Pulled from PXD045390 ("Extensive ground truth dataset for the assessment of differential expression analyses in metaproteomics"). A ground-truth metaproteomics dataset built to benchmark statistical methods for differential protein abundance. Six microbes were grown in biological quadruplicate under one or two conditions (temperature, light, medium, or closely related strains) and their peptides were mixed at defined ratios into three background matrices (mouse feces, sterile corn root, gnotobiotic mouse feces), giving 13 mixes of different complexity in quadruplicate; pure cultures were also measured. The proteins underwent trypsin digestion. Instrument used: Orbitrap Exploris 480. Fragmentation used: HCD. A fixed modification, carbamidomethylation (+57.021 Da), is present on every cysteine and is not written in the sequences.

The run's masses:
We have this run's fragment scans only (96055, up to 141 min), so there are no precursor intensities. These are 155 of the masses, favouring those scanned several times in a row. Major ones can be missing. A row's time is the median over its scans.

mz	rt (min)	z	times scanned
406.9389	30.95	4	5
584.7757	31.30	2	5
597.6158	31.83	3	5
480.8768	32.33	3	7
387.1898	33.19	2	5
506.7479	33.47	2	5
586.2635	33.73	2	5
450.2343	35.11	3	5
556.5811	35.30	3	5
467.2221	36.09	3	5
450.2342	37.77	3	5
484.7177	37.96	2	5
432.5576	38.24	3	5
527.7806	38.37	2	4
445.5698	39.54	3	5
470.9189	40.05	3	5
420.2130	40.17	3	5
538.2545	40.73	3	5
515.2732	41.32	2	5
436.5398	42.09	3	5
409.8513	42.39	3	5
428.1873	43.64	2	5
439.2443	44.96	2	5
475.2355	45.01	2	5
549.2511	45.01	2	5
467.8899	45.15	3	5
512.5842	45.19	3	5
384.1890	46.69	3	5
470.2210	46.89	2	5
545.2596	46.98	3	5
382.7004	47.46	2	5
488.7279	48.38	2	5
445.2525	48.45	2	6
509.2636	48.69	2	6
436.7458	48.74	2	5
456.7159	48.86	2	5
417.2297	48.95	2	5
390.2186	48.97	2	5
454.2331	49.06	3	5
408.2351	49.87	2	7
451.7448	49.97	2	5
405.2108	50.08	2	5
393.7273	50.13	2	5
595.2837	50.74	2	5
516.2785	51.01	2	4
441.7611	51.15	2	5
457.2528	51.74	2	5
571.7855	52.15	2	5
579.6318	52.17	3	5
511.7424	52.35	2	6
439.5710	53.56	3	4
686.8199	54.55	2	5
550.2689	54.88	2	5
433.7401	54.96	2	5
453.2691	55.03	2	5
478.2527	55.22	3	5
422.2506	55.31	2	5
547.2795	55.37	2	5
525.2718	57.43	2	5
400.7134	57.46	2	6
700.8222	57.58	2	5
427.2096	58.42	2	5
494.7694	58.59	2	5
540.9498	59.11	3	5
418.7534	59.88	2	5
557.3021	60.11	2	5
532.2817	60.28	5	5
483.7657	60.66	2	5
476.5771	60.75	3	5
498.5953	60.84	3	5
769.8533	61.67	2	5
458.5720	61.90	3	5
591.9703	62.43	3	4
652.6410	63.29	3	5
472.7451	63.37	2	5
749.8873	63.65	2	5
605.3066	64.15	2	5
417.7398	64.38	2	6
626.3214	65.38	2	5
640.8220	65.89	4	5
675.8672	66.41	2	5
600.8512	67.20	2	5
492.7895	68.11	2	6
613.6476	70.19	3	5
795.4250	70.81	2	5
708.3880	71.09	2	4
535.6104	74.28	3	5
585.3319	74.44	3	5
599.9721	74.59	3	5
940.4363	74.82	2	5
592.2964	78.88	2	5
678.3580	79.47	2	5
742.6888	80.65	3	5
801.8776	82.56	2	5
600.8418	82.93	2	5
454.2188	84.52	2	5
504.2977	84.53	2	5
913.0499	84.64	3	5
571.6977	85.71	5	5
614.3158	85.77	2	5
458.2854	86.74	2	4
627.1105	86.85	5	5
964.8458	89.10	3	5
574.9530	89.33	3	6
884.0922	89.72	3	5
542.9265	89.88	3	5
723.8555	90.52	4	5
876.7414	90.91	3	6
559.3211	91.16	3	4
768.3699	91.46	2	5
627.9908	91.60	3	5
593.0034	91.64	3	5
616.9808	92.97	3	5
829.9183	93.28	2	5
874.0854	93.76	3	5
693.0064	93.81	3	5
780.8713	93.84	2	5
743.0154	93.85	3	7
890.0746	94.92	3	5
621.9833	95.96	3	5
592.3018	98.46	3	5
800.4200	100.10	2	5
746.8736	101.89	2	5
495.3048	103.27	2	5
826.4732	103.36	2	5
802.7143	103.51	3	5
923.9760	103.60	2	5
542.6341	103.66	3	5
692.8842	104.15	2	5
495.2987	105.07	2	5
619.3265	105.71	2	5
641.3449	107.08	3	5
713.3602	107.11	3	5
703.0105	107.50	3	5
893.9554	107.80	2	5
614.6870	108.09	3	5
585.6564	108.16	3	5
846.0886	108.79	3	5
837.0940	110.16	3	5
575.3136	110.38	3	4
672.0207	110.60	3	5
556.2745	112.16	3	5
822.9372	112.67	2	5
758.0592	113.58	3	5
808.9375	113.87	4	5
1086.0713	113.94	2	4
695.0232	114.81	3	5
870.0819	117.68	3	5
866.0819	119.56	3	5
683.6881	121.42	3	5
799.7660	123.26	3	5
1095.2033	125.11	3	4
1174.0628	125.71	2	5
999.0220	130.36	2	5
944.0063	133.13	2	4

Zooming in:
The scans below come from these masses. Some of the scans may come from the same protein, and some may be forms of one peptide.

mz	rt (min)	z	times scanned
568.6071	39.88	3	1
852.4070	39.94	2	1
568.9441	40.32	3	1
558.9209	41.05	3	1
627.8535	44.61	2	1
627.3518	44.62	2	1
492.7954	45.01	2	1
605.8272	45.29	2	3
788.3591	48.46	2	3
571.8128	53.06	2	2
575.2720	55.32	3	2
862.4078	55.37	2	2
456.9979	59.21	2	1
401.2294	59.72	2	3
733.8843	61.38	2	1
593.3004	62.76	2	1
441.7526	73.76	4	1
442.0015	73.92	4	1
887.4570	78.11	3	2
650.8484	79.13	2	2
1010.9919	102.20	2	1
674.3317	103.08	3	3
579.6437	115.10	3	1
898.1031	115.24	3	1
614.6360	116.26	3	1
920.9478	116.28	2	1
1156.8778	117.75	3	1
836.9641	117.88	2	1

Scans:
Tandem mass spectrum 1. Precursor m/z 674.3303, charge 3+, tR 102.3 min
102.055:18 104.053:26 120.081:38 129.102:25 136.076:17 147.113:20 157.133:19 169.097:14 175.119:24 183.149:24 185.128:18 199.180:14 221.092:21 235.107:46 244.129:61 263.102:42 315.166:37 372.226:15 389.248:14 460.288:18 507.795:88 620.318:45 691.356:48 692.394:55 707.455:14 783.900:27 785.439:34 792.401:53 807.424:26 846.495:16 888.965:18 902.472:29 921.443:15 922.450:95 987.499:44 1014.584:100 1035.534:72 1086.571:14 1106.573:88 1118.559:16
Best match: LGMSLAALDNNETACATLR 90%
Fragment assignments:
* 102.06 = imm(E)
* 104.05 = imm(M)
* 175.12 = y1
* 372.23 = y3-NH3
* 389.25 = y3
* 460.29 = y4
* 620.32 = y5
* 691.36 = y6
* 792.40 = y7
* 921.44 = y8

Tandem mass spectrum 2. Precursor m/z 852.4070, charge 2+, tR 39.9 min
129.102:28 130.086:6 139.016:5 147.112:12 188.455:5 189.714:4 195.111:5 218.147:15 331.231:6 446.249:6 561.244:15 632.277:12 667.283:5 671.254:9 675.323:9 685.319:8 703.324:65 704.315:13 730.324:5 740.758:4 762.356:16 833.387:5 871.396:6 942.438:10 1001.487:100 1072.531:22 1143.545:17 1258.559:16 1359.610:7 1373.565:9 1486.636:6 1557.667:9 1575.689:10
Best match: KSETDAAPAASGGDDIAK 99%
Fragment assignments:
* 129.10 = y1-H2O
* 130.09 = y1-NH3
* 147.11 = y1
* 218.15 = y2
* 331.23 = y3
* 446.25 = y4
* 561.24 = b5
* 632.28 = b6
* 675.32 = y7
* 685.32 = b7-H2O
* 703.32 = b7
* 762.36 = y8
* 833.39 = y9
* 871.40 = b9
* 942.44 = b10
* 1001.49 = y11
* 1072.53 = y12
* 1143.55 = b13
* 1258.56 = b14
* 1359.61 = y15
* 1373.57 = b15
* 1486.64 = b16
* 1557.67 = b17
* 1575.69 = y17

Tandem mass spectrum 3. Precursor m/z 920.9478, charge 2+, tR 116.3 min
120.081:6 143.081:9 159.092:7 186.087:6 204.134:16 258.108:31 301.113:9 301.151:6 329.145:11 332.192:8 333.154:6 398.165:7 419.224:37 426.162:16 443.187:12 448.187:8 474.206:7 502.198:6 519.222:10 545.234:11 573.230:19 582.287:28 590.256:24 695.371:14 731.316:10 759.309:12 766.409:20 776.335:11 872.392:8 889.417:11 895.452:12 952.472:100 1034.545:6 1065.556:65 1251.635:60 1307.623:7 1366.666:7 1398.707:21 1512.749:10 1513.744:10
Best match: AADANFWLGEALYSQGK 99%
Fragment assignments:
* 120.08 = imm(F)
* 143.08 = b2
* 159.09 = imm(W)
* 186.09 = internal AN
* 204.13 = y2
* 258.11 = b3
* 301.11 = internal DAN
* 301.15 = a4
* 329.15 = b4
* 332.19 = y3
* 333.15 = internal ANF
* 419.22 = y4
* 426.16 = b5-NH3
* 443.19 = b5
* 573.23 = b6-NH3
* 582.29 = y5
* 590.26 = b6
* 695.37 = y6
* 759.31 = b7-NH3
* 766.41 = y7
* 776.34 = b7
* 872.39 = b8-NH3
* 889.42 = b8
* 895.45 = y8
* 952.47 = y9
* 1065.56 = y10
* 1251.64 = y11
* 1398.71 = y12
* 1512.75 = y13
* 1513.74 = y13 M+1

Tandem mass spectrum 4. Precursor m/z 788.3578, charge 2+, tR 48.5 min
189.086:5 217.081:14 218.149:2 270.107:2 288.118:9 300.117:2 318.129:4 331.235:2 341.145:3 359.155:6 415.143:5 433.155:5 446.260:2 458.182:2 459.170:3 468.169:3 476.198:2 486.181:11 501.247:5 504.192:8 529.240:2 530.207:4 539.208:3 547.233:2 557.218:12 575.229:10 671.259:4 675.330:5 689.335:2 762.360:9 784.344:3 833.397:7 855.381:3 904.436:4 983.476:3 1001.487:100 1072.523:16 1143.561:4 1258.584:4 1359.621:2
Compared with scan 2, this peptide measures about 128.10 Da lighter. Recurring here: that scan's y2, y3, y4, y7, y8, y9, y11 and y12. Moved by the same mass: scan 2's b5 to 433.16 (b4 here), b7 to 575.23 (b6 here).
Best match: SETDAAPAASGGDDIAK 99%
Fragment assignments:
* 189.09 = a2
* 217.08 = b2
* 218.15 = y2
* 270.11 = internal TDA-H2O
* 288.12 = internal TDA
* 300.12 = b3-H2O
* 318.13 = b3
* 331.24 = y3
* 359.16 = internal TDAA
* 415.14 = b4-H2O
* 433.16 = b4
* 446.26 = y4
* 476.20 = a5
* 486.18 = b5-H2O
* 501.25 = y11++
* 504.19 = b5
* 547.23 = a6
* 557.22 = b6-H2O
* 575.23 = b6
* 675.33 = y7
* 762.36 = y8
* 833.40 = y9
* 904.44 = y10
* 983.48 = y11-H2O
* 1001.49 = y11
* 1072.52 = y12
* 1143.56 = y13
* 1258.58 = y14

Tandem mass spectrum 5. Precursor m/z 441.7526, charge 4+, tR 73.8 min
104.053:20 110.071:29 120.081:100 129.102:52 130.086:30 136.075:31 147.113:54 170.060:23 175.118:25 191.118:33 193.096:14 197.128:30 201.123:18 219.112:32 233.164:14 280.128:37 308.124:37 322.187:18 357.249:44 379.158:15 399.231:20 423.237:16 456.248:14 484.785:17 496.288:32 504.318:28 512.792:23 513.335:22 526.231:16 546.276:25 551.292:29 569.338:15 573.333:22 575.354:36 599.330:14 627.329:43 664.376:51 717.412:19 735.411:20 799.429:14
Best match: LREPMILGHEIAGTVK 90%
Fragment assignments:
* 104.05 = imm(M)
* 110.07 = imm(H)
* 129.10 = y1-H2O
* 130.09 = y1-NH3
* 147.11 = y1
* 191.12 = b3-H2O++
* 399.23 = b3
* 456.25 = y9++
* 496.29 = b4
* 512.79 = y10++
* 569.34 = y11++
* 599.33 = a5
* 627.33 = b5
* 717.41 = y7

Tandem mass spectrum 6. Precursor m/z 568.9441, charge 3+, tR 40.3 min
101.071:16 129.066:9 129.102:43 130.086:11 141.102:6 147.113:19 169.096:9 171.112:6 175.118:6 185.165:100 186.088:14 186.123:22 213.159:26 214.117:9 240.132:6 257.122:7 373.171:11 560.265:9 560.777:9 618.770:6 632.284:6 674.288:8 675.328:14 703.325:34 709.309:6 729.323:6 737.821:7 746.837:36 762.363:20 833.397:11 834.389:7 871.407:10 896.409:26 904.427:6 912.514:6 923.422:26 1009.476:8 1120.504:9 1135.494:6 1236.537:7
Best match: KSETDAAPAASGGDDIAK with an M+1 precursor 90%
Fragment assignments:
* 129.10 = y1-H2O
* 130.09 = y1-NH3
* 147.11 = y1
* 240.13 = internal AAP
* 373.17 = y8-NH3++
* 632.28 = b6
* 675.33 = y7
* 703.33 = b7
* 762.36 = y8
* 833.40 = y9
* 871.41 = b9
* 904.43 = y10

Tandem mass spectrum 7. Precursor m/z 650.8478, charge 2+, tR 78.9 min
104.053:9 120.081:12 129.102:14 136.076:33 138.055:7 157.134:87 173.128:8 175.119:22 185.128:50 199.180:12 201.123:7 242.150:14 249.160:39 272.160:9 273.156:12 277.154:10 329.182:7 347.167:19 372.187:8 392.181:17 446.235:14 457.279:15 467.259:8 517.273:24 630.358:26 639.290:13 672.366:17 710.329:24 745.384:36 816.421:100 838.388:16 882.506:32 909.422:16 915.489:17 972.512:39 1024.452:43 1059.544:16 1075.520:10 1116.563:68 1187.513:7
Best match: ALGSGVADLAVGDR 99%
Fragment assignments:
* 157.13 = a2
* 175.12 = y1
* 185.13 = b2
* 242.15 = b3
* 329.18 = b4
* 347.17 = y3
* 446.24 = y4
* 467.26 = b6-H2O
* 517.27 = y5
* 630.36 = y6
* 745.38 = y7
* 816.42 = y8
* 915.49 = y9
* 972.51 = y10
* 1059.54 = y11
* 1116.56 = y12
Likely also present: LYDAQAFEGMR (2+, m/z 650.80): b2 277.15, b3 392.18, y5 639.29, y6 710.33, y7 838.39, y8 909.42, y9 1024.45, y10 1187.51

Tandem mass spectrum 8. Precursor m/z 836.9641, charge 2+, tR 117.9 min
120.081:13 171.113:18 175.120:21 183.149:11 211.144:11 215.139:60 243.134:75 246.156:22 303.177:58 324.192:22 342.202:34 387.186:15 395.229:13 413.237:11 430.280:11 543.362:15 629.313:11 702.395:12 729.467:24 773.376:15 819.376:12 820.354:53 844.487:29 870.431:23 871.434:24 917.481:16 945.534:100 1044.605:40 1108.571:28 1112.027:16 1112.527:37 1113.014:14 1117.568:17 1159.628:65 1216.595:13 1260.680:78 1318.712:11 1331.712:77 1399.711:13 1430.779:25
Best match: EIVATDVTDSVLAIAR 99%
Fragment assignments:
* 171.11 = internal VA
* 175.12 = y1
* 215.14 = a2
* 243.13 = b2
* 246.16 = y2
* 324.19 = b3-H2O
* 342.20 = b3
* 387.19 = internal VATD
* 395.23 = b4-H2O
* 413.24 = b4
* 430.28 = y4
* 543.36 = y5
* 629.31 = b6
* 729.47 = y7
* 844.49 = y8
* 945.53 = y9
* 1044.61 = y10
* 1159.63 = y11
* 1260.68 = y12
* 1331.71 = y13
* 1430.78 = y14

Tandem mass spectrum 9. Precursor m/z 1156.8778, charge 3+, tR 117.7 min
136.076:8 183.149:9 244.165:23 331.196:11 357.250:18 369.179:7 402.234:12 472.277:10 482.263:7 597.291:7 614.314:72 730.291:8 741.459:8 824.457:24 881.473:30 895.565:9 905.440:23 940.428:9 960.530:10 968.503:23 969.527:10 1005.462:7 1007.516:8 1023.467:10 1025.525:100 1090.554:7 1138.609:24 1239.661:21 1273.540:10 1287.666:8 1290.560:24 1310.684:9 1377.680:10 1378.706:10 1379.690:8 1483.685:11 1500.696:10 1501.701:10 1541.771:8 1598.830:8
Best match: ELGSIDFDQNGNPIGGSVDENATIGSGPIPDASPK 90%
Fragment assignments:
* 244.17 = y2
* 331.20 = y3
* 369.18 = b4-H2O
* 402.23 = y4
* 482.26 = b5-H2O
* 597.29 = b6-H2O
* 614.31 = y6
* 824.46 = y8
* 881.47 = y9
* 968.50 = y10
* 1007.52 = y11-H2O
* 1025.53 = y11
* 1138.61 = y12
* 1239.66 = y13
* 1273.54 = b12-NH3
* 1290.56 = b12
* 1310.68 = y14
* 1500.70 = b14
* 1501.70 = b14 M+1

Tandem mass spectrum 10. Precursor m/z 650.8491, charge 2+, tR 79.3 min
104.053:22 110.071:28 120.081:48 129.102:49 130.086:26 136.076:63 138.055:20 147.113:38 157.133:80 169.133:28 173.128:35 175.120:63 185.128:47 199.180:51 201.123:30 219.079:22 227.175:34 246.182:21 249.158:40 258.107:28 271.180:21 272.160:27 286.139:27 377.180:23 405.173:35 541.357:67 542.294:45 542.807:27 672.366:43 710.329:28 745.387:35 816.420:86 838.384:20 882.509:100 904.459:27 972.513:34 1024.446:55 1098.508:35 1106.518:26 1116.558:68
The same precursor as scan 7 and at about the same time. The peaks in common include that scan's b2, y1, y7, y8, y10 and y12.
Best match: ALGSGVADLAVGDR 90%
Fragment assignments:
* 157.13 = a2
* 175.12 = y1
* 185.13 = b2
* 286.14 = internal VAD
* 745.39 = y7
* 816.42 = y8
* 972.51 = y10
* 1116.56 = y12

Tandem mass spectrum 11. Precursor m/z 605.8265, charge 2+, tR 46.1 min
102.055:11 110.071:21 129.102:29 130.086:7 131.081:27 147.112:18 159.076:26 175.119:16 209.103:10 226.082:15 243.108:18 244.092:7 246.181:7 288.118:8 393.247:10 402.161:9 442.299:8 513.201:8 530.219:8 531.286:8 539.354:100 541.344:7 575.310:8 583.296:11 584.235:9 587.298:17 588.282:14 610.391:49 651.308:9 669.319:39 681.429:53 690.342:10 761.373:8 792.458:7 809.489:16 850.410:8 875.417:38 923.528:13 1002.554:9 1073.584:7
Best match: SAENQAAPPVVK 99%
Fragment assignments:
* 102.06 = imm(E)
* 129.10 = y1-H2O
* 130.09 = y1-NH3
* 131.08 = a2
* 147.11 = y1
* 159.08 = b2
* 226.08 = internal EN-H2O
* 243.11 = internal NQ
* 244.09 = internal EN
* 246.18 = y2
* 288.12 = b3
* 393.25 = internal PPVV
* 402.16 = b4
* 442.30 = y4
* 530.22 = b5
* 539.35 = y5
* 584.24 = b6-NH3
* 610.39 = y6
* 681.43 = y7
* 792.46 = y8-NH3
* 809.49 = y8
* 923.53 = y9

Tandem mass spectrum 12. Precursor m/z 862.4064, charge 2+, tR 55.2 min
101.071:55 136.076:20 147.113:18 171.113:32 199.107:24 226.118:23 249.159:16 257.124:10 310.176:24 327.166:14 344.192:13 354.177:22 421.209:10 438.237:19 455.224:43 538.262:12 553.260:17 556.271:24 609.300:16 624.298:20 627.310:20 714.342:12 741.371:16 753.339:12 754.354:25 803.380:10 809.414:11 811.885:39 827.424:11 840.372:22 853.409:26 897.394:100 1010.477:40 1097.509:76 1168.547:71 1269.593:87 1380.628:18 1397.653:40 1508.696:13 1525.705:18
Best match: TPQQTASLGSEADQYK 99%
Fragment assignments:
* 101.07 = imm(Q)
* 136.08 = imm(Y)
* 147.11 = y1
* 171.11 = a2
* 199.11 = b2
* 226.12 = internal PQ
* 257.12 = internal QQ
* 310.18 = y2
* 327.17 = b3
* 354.18 = internal PQQ
* 421.21 = y3-NH3
* 438.24 = y3
* 455.22 = b4
* 538.26 = b5-H2O
* 553.26 = y4
* 556.27 = b5
* 609.30 = b6-H2O
* 624.30 = y5
* 627.31 = b6
* 714.34 = b7
* 753.34 = y6
* 754.35 = y14-H2O++
* 809.41 = b8-H2O
* 811.89 = y15++
* 827.42 = b8
* 840.37 = y7
* 853.41 = precursor-H2O++
* 897.39 = y8
* 1010.48 = y9
* 1097.51 = y10
* 1168.55 = y11
* 1269.59 = y12
* 1380.63 = y13-NH3
* 1397.65 = y13
* 1508.70 = y14-NH3
* 1525.71 = y14

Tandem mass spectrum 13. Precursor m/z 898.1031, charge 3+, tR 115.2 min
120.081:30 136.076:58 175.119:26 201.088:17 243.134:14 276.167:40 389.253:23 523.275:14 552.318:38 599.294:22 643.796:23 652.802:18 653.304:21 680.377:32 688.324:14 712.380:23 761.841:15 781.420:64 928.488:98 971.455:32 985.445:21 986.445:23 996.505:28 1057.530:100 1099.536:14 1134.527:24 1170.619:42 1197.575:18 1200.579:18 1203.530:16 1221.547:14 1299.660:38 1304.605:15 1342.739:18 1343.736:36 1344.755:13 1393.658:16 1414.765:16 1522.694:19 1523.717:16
Best match: AAYGHVLSGDYSTAELEFTQYITR 99%
Fragment assignments:
* 120.08 = imm(F)
* 136.08 = imm(Y)
* 175.12 = y1
* 201.09 = internal AE
* 243.13 = internal EL
* 276.17 = y2
* 389.25 = y3
* 552.32 = y4
* 599.29 = b6
* 652.80 = b13-H2O++
* 653.30 = b13-H2O++ M+1
* 680.38 = y5
* 688.32 = b14-H2O++
* 712.38 = b7
* 761.84 = b15++
* 781.42 = y6
* 928.49 = y7
* 971.46 = b10
* 1057.53 = y8
* 1134.53 = b11
* 1170.62 = y9
* 1200.58 = b22-NH3++
* 1203.53 = b12-H2O
* 1221.55 = b12
* 1299.66 = y10
* 1304.61 = b13-H2O
* 1393.66 = b14
* 1522.69 = b15

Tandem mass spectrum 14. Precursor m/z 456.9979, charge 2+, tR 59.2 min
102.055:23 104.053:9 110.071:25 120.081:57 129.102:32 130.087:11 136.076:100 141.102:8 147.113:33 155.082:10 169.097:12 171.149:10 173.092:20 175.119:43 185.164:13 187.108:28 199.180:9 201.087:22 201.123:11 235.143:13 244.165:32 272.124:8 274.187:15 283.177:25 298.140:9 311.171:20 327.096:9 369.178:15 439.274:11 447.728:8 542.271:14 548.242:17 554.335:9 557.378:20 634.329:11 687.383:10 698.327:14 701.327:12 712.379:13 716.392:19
Best match: none found

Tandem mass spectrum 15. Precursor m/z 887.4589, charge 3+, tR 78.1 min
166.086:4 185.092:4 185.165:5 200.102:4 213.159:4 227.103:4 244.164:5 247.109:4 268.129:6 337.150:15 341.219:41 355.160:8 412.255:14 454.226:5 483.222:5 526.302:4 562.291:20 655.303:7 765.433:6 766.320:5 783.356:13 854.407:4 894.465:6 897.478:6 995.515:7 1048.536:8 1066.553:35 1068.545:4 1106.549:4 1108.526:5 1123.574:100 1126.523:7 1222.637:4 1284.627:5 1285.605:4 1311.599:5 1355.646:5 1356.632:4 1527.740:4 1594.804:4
Best match: VIQAPQGAETAPSTSVPENSGLGQPPK 90%
Fragment assignments:
* 185.09 = internal PS
* 185.17 = a2
* 200.10 = internal QA
* 213.16 = b2
* 227.10 = internal PE
* 244.16 = y2
* 341.22 = b3
* 412.26 = b4
* 483.22 = internal PQGAE
* 526.30 = y5
* 562.29 = y11++
* 894.47 = b9
* 897.48 = y9
* 995.52 = b10
* 1048.54 = b11-H2O
* 1066.55 = b11
* 1106.55 = y11-NH3
* 1123.57 = y11
* 1222.64 = y12
* 1594.80 = y16

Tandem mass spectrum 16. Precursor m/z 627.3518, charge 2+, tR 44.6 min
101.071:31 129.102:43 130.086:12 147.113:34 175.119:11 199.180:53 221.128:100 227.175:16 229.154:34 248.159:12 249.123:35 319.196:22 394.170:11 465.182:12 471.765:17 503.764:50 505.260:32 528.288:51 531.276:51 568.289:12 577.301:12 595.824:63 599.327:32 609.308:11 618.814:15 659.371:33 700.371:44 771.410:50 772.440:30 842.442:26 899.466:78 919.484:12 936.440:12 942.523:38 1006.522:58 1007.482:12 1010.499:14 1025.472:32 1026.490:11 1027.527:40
Best match: LIQGAATAPQQR 99%
Fragment assignments:
* 101.07 = imm(Q)
* 175.12 = y1
* 199.18 = a2
* 227.18 = b2
* 505.26 = y10-H2O++
* 528.29 = y4
* 599.33 = y5
* 700.37 = y6
* 771.41 = y7
* 842.44 = y8
* 899.47 = y9
* 1010.50 = y10-NH3
* 1027.53 = y10
Likely also present: TFSM(+15.99)IKPDATK (2+, m/z 627.82): y1 147.11, y2 248.16, b2 249.12, y3 319.20, y5 531.28, y6 659.37, y8 919.48, y9 1006.52, b9 1007.48

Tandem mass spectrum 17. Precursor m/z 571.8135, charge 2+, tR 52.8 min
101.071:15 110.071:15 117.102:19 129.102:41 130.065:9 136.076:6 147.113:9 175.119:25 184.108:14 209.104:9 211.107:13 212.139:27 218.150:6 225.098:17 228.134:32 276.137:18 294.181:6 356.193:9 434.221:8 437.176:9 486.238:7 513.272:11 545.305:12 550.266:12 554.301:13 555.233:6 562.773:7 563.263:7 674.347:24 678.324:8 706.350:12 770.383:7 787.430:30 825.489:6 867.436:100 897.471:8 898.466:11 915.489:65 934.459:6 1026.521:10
Best match: VQQLEEQLR 99%
Fragment assignments:
* 101.07 = imm(Q)
* 175.12 = y1
* 211.11 = b2-NH3
* 228.13 = b2
* 356.19 = b3
* 513.27 = y8-H2O++
* 545.31 = y4
* 674.35 = y5
* 787.43 = y6
* 897.47 = y7-H2O
* 898.47 = y7-NH3
* 915.49 = y7
* 1026.52 = y8-NH3

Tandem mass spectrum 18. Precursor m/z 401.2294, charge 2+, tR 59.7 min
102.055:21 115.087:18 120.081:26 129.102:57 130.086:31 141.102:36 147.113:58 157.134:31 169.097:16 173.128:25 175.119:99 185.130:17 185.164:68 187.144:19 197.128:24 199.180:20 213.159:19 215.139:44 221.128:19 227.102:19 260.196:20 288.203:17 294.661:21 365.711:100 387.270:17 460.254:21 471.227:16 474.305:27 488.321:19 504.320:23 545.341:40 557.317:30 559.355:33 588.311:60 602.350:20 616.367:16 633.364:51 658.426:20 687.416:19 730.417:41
Best match: APEMLLK 90%
Fragment assignments:
* 102.06 = imm(E)
* 129.10 = y1-H2O
* 130.09 = y1-NH3
* 141.10 = a2
* 147.11 = y1
* 169.10 = b2
* 260.20 = y2
* 365.71 = y6++
* 471.23 = internal PEML
* 504.32 = y4
* 633.36 = y5
* 730.42 = y6

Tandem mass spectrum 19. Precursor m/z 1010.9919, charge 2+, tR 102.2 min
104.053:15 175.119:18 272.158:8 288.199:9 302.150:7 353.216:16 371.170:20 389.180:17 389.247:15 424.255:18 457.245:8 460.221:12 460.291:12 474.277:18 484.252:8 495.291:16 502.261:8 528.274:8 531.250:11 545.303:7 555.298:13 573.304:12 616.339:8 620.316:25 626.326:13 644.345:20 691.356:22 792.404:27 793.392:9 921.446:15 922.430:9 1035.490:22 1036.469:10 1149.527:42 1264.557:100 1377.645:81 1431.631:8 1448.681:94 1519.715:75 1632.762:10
Same neutral mass as scan 1, in a different charge state and at about the same time. The peaks in common include that scan's y1, y3, y4, y5, y6, y7 and y8.
Best match: LGMSLAALDNNETACATLR 99%
Fragment assignments:
* 104.05 = imm(M)
* 175.12 = y1
* 272.16 = internal SLA
* 288.20 = y2
* 302.15 = b3
* 371.17 = b4-H2O
* 389.18 = b4
* 389.25 = y3
* 460.29 = y4
* 474.28 = a5
* 484.25 = b5-H2O
* 502.26 = b5
* 555.30 = b6-H2O
* 573.30 = b6
* 620.32 = y5
* 626.33 = b7-H2O
* 644.35 = b7
* 691.36 = y6
* 792.40 = y7
* 921.45 = y8
* 1035.49 = y9
* 1149.53 = y10
* 1264.56 = y11
* 1377.65 = y12
* 1431.63 = y13-NH3
* 1448.68 = y13
* 1519.72 = y14
* 1632.76 = b16

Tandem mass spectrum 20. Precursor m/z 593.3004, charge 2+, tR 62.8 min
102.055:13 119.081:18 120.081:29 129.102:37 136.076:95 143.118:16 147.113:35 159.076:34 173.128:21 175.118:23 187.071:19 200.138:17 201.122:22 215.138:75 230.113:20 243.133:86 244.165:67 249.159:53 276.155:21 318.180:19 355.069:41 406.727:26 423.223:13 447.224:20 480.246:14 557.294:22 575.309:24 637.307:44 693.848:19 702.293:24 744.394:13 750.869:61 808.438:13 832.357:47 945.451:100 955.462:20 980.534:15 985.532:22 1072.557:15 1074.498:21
Best match: not identified

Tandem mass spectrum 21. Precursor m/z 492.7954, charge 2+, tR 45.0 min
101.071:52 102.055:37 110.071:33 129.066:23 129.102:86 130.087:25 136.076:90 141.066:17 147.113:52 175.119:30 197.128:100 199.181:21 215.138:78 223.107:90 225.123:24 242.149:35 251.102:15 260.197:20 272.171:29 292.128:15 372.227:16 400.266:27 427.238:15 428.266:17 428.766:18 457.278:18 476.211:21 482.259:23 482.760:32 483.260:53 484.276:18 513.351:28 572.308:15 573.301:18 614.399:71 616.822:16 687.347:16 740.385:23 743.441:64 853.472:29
Best match: AGLETLKPR 99%
Fragment assignments:
* 101.07 = a2
* 102.06 = imm(E)
* 129.07 = b2
* 175.12 = y1
* 242.15 = b3
* 272.17 = y2
* 372.23 = y6++
* 400.27 = y3
* 428.77 = y7++
* 457.28 = y8++
* 513.35 = y4
* 614.40 = y5
* 743.44 = y6

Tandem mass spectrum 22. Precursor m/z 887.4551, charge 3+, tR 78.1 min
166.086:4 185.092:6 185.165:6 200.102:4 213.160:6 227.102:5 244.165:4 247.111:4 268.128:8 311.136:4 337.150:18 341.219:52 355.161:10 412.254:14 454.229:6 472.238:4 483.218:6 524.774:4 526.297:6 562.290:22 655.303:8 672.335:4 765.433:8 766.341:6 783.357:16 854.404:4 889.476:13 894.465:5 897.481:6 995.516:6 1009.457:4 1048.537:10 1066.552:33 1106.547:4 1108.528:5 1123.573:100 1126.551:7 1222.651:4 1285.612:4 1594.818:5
Same precursor as scan 15 and at about the same time. Shared peaks include that scan's b11, y2, y5, y9, y11, y11++, y12 and y16.
Best match: VIQAPQGAETAPSTSVPENSGLGQPPK 90%
Fragment assignments:
* 185.09 = internal PS
* 185.17 = a2
* 200.10 = internal QA
* 213.16 = b2
* 227.10 = internal PE
* 244.17 = y2
* 341.22 = b3
* 412.25 = b4
* 472.24 = internal PSTSV
* 483.22 = internal PQGAE
* 526.30 = y5
* 562.29 = y11++
* 765.43 = b8
* 894.47 = b9
* 897.48 = y9
* 995.52 = b10
* 1048.54 = b11-H2O
* 1066.55 = b11
* 1106.55 = y11-NH3
* 1123.57 = y11
* 1222.65 = y12
* 1594.82 = y16

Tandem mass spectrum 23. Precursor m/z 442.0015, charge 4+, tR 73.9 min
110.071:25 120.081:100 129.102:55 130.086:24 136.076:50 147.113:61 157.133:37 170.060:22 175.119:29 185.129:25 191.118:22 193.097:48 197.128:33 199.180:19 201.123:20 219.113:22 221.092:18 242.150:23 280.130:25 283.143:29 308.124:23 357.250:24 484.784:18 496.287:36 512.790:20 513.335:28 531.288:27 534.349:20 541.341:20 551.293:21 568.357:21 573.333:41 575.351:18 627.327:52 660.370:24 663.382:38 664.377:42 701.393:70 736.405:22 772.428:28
Best match: LREPMILGHEIAGTVK with an M+1 precursor 80%
Fragment assignments:
* 110.07 = imm(H)
* 129.10 = y1-H2O
* 130.09 = y1-NH3
* 147.11 = y1
* 191.12 = b3-H2O++
* 496.29 = b4
* 512.79 = y10++
* 627.33 = b5

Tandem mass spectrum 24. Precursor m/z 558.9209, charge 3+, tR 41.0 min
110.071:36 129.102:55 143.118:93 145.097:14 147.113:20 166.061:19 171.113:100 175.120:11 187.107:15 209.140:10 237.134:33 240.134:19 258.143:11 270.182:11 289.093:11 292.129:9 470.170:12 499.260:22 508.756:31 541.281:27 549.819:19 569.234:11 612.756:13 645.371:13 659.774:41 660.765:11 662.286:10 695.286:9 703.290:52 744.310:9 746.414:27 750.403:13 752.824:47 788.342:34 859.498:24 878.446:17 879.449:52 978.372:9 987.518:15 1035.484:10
Best match: VAVSPSRPCNHCQY 90%
Fragment assignments:
* 110.07 = imm(H)
* 143.12 = a2
* 171.11 = b2
* 187.11 = internal VS
* 240.13 = internal AVS-H2O
* 258.14 = internal AVS
* 270.18 = b3
* 292.13 = y2-H2O
* 470.17 = y3
* 659.77 = y10++
* 703.29 = y11++
* 744.31 = y12-NH3++
* 752.82 = y12++
* 788.34 = y13++

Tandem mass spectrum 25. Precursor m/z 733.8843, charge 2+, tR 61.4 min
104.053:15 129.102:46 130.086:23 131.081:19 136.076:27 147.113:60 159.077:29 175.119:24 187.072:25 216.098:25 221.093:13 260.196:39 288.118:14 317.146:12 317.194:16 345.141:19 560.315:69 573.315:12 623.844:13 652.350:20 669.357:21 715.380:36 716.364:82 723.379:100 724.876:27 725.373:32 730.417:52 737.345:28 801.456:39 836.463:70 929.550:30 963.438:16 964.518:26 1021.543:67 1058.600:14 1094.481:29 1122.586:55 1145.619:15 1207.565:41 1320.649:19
Against scan 18, the neutral mass is about 665.31 Da heavier. The peaks in common include that scan's y1, y2 and y6.
Best match: YGTSEKAPEMLLK 99%
Fragment assignments:
* 104.05 = imm(M)
* 129.10 = y1-H2O
* 130.09 = y1-NH3
* 131.08 = internal GT-CO
* 136.08 = imm(Y)
* 147.11 = y1
* 159.08 = internal GT
* 221.09 = b2
* 260.20 = y2
* 573.32 = y10++
* 623.84 = y11++
* 652.35 = y12++
* 724.88 = precursor-H2O++
* 725.37 = precursor-NH3++
* 730.42 = y6
* 737.35 = b7
* 801.46 = y7
* 929.55 = y8
* 963.44 = b9
* 1058.60 = y9
* 1094.48 = b10
* 1145.62 = y10
* 1207.57 = b11
* 1320.65 = b12

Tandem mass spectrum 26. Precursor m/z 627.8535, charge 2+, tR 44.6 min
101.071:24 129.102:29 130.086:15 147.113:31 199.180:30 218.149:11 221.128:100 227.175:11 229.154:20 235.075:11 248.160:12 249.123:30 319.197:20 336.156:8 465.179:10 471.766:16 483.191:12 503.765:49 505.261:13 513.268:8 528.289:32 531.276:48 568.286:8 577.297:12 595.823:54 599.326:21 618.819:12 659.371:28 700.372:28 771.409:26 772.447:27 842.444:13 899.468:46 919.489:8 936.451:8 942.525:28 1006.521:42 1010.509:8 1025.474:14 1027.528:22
Best match: LIQGAATAPQQR with an M+1 precursor 99%
Fragment assignments:
* 101.07 = imm(Q)
* 199.18 = a2
* 227.18 = b2
* 505.26 = y10-H2O++
* 528.29 = y4
* 599.33 = y5
* 700.37 = y6
* 771.41 = y7
* 842.44 = y8
* 899.47 = y9
* 1010.51 = y10-NH3
* 1027.53 = y10

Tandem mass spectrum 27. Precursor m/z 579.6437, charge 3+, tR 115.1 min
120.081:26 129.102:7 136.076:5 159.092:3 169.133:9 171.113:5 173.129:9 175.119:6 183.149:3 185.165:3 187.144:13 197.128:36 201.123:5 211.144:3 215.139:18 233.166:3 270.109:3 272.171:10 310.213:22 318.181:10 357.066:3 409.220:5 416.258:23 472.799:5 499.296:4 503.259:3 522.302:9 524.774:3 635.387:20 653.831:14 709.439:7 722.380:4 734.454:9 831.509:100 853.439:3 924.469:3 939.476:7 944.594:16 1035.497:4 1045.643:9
Best match: LGFLPGDLAMHALEPR 99%
Fragment assignments:
* 120.08 = imm(F)
* 171.11 = b2
* 175.12 = y1
* 272.17 = y2
* 318.18 = b3
* 653.83 = y12++
* 853.44 = y7
* 924.47 = y8
Likely also present: ITLPVILAYR (2+, m/z 579.87): b2 215.14, y3 409.22, y4 522.30, y5 635.39, y6 734.45, y7 831.51, y8 944.59, y9 1045.64

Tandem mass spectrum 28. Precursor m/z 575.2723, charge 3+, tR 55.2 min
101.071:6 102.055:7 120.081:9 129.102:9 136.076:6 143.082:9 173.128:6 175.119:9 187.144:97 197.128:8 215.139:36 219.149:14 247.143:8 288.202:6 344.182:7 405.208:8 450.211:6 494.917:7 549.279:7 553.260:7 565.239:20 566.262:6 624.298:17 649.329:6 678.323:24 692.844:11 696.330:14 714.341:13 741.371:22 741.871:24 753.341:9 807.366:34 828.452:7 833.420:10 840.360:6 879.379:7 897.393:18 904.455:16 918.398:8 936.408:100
Same neutral mass as scan 12, in a different charge state and at about the same time. Shared peaks include that scan's b7, y4, y5, y6 and y8.
Best match: TPQQTASLGSEADQYK 90%
Fragment assignments:
* 101.07 = imm(Q)
* 102.06 = imm(E)
* 129.10 = y1-H2O
* 136.08 = imm(Y)
* 553.26 = y4
* 624.30 = y5
* 696.33 = b7-H2O
* 714.34 = b7
* 753.34 = y6
* 879.38 = y8-H2O
* 897.39 = y8
Likely also present: TLEELCTER (2+, m/z 575.77): y1 175.12, b2 215.14, b3 344.18, y3 405.21, y4 565.24, y5 678.32, y6 807.37, y7 936.41

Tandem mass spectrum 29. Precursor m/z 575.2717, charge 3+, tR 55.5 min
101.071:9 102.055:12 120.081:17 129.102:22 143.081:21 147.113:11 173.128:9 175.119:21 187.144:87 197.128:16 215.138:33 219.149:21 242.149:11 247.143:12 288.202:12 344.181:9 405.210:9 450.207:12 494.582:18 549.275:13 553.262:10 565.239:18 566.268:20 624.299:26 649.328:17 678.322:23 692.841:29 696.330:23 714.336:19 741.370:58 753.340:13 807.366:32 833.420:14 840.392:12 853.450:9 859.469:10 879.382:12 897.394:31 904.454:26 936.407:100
The same precursor as scan 28 and at about the same time. Recurring here: that scan's b7, y4, y5, y6 and y8.
Best match: TPQQTASLGSEADQYK 90%
Fragment assignments:
* 101.07 = imm(Q)
* 102.06 = imm(E)
* 129.10 = y1-H2O
* 147.11 = y1
* 553.26 = y4
* 624.30 = y5
* 696.33 = b7-H2O
* 714.34 = b7
* 753.34 = y6
* 879.38 = y8-H2O
* 897.39 = y8
Likely also present: TLEELCTER (2+, m/z 575.77): y1 175.12, b2 215.14, b3 344.18, y3 405.21, y4 565.24, y5 678.32, y6 807.37, y7 936.41

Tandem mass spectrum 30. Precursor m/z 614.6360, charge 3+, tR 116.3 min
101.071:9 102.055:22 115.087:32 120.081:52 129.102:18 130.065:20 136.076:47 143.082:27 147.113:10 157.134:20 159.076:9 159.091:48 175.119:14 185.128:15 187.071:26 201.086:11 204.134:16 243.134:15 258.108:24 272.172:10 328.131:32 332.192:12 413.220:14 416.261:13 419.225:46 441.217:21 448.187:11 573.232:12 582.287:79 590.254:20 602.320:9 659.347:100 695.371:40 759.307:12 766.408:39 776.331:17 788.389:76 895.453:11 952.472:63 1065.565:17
Best match: AADANFWLGEALYSQGK with an M+1 precursor 99%
Fragment assignments:
* 101.07 = imm(Q)
* 102.06 = imm(E)
* 115.09 = a2
* 120.08 = imm(F)
* 129.10 = y1-H2O
* 136.08 = imm(Y)
* 143.08 = b2
* 147.11 = y1
* 157.13 = internal AL-CO
* 159.08 = internal AD-CO
* 159.09 = imm(W)
* 185.13 = internal AL
* 187.07 = internal AD
* 201.09 = internal EA
* 204.13 = y2
* 258.11 = b3
* 332.19 = y3
* 419.23 = y4
* 573.23 = b6-NH3
* 582.29 = y5
* 590.25 = b6
* 695.37 = y6
* 759.31 = b7-NH3
* 766.41 = y7
* 776.33 = b7
* 895.45 = y8
* 952.47 = y9
* 1065.57 = y10

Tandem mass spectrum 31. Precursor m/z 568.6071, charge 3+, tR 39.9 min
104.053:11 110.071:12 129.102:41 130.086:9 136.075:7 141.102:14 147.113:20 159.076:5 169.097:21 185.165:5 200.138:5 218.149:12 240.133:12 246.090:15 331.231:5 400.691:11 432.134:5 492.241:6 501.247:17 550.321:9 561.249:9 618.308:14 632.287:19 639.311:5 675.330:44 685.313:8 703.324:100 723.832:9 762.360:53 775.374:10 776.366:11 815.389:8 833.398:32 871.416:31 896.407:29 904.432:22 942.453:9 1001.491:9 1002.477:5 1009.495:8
The same neutral mass as scan 2, in a different charge state and at about the same time. Recurring here: scan 2's b10, y1, y2, y3, y7, y8, y9 and y11.
Best match: KSETDAAPAASGGDDIAK 99%
Fragment assignments:
* 129.10 = y1-H2O
* 130.09 = y1-NH3
* 141.10 = internal AP-CO
* 147.11 = y1
* 159.08 = internal AS
* 169.10 = internal AP
* 200.14 = y2-H2O
* 218.15 = y2
* 240.13 = internal AAP
* 331.23 = y3
* 400.69 = b8++
* 492.24 = y11-H2O++
* 501.25 = y11++
* 561.25 = b5
* 618.31 = y6
* 632.29 = b6
* 675.33 = y7
* 685.31 = b7-H2O
* 703.32 = b7
* 762.36 = y8
* 815.39 = y9-H2O
* 833.40 = y9
* 871.42 = b9
* 904.43 = y10
* 942.45 = b10
* 1001.49 = y11

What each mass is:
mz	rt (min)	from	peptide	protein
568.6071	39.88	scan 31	KSETDAAPAASGGDDIAK	cpoB
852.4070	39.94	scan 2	KSETDAAPAASGGDDIAK	cpoB
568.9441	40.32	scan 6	KSETDAAPAASGGDDIAK with an M+1 precursor	cpoB
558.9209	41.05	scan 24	VAVSPSRPCNHCQY	idnD
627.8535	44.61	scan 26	LIQGAATAPQQR with an M+1 precursor	Zinc-ribbon domain-containing protein (Q1MKH5)
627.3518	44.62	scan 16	LIQGAATAPQQR	Zinc-ribbon domain-containing protein (Q1MKH5)
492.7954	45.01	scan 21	AGLETLKPR	idnD
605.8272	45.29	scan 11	SAENQAAPPVVK	cpoB
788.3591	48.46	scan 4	SETDAAPAASGGDDIAK	cpoB
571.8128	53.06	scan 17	VQQLEEQLR	cpoB
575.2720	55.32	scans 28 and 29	TPQQTASLGSEADQYK	cpoB
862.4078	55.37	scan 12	TPQQTASLGSEADQYK	cpoB
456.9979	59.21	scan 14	unlabelled	-
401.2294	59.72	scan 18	APEMLLK	cpoB
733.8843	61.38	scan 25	YGTSEKAPEMLLK	cpoB
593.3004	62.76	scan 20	unlabelled	-
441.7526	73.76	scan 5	LREPMILGHEIAGTVK	idnD
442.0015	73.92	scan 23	LREPMILGHEIAGTVK with an M+1 precursor (uncertain)	idnD, if the peptide is right
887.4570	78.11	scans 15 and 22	VIQAPQGAETAPSTSVPENSGLGQPPK	cpoB
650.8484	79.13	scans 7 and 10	ALGSGVADLAVGDR	idnD
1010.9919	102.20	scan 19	LGMSLAALDNNETACATLR	cpoB
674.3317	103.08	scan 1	LGMSLAALDNNETACATLR	cpoB
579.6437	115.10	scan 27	LGFLPGDLAMHALEPR	Zinc-ribbon domain-containing protein (Q1MKH5)
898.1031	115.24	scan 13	AAYGHVLSGDYSTAELEFTQYITR	cpoB
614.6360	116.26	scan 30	AADANFWLGEALYSQGK with an M+1 precursor	cpoB
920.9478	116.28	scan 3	AADANFWLGEALYSQGK	cpoB
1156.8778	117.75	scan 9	ELGSIDFDQNGNPIGGSVDENATIGSGPIPDASPK	cpoB
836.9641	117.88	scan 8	EIVATDVTDSVLAIAR	idnD

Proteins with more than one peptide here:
- Scans 1, 2, 3, 4, 6, 9, 11, 12, 13, 15, 17, 18, 19, 22, 25, 28, 29, 30 and 31: 12 peptides of Cell division coordinator CpoB (cpoB, Q1MC74, Rhizobium johnstonii). These scans cover residues 36-47, 57-65, 114-233, 240-256 and 271-302 of its 328 residues.
- Scans 5, 7, 8, 10, 21 and 24: 5 peptides of L-idonate 5-dehydrogenase (idnD, Q1M7B7, Rhizobium johnstonii). These scans cover residues 54-97, 195-210 and 252-260 of its 343 residues. Scan 23 may belong here too.
- Scans 16, 26 and 27: 2 peptides of Zinc-ribbon domain-containing protein (RL1033, Q1MKH5, Rhizobium johnstonii). These scans cover residues 27-42 and 348-359 of its 361 residues.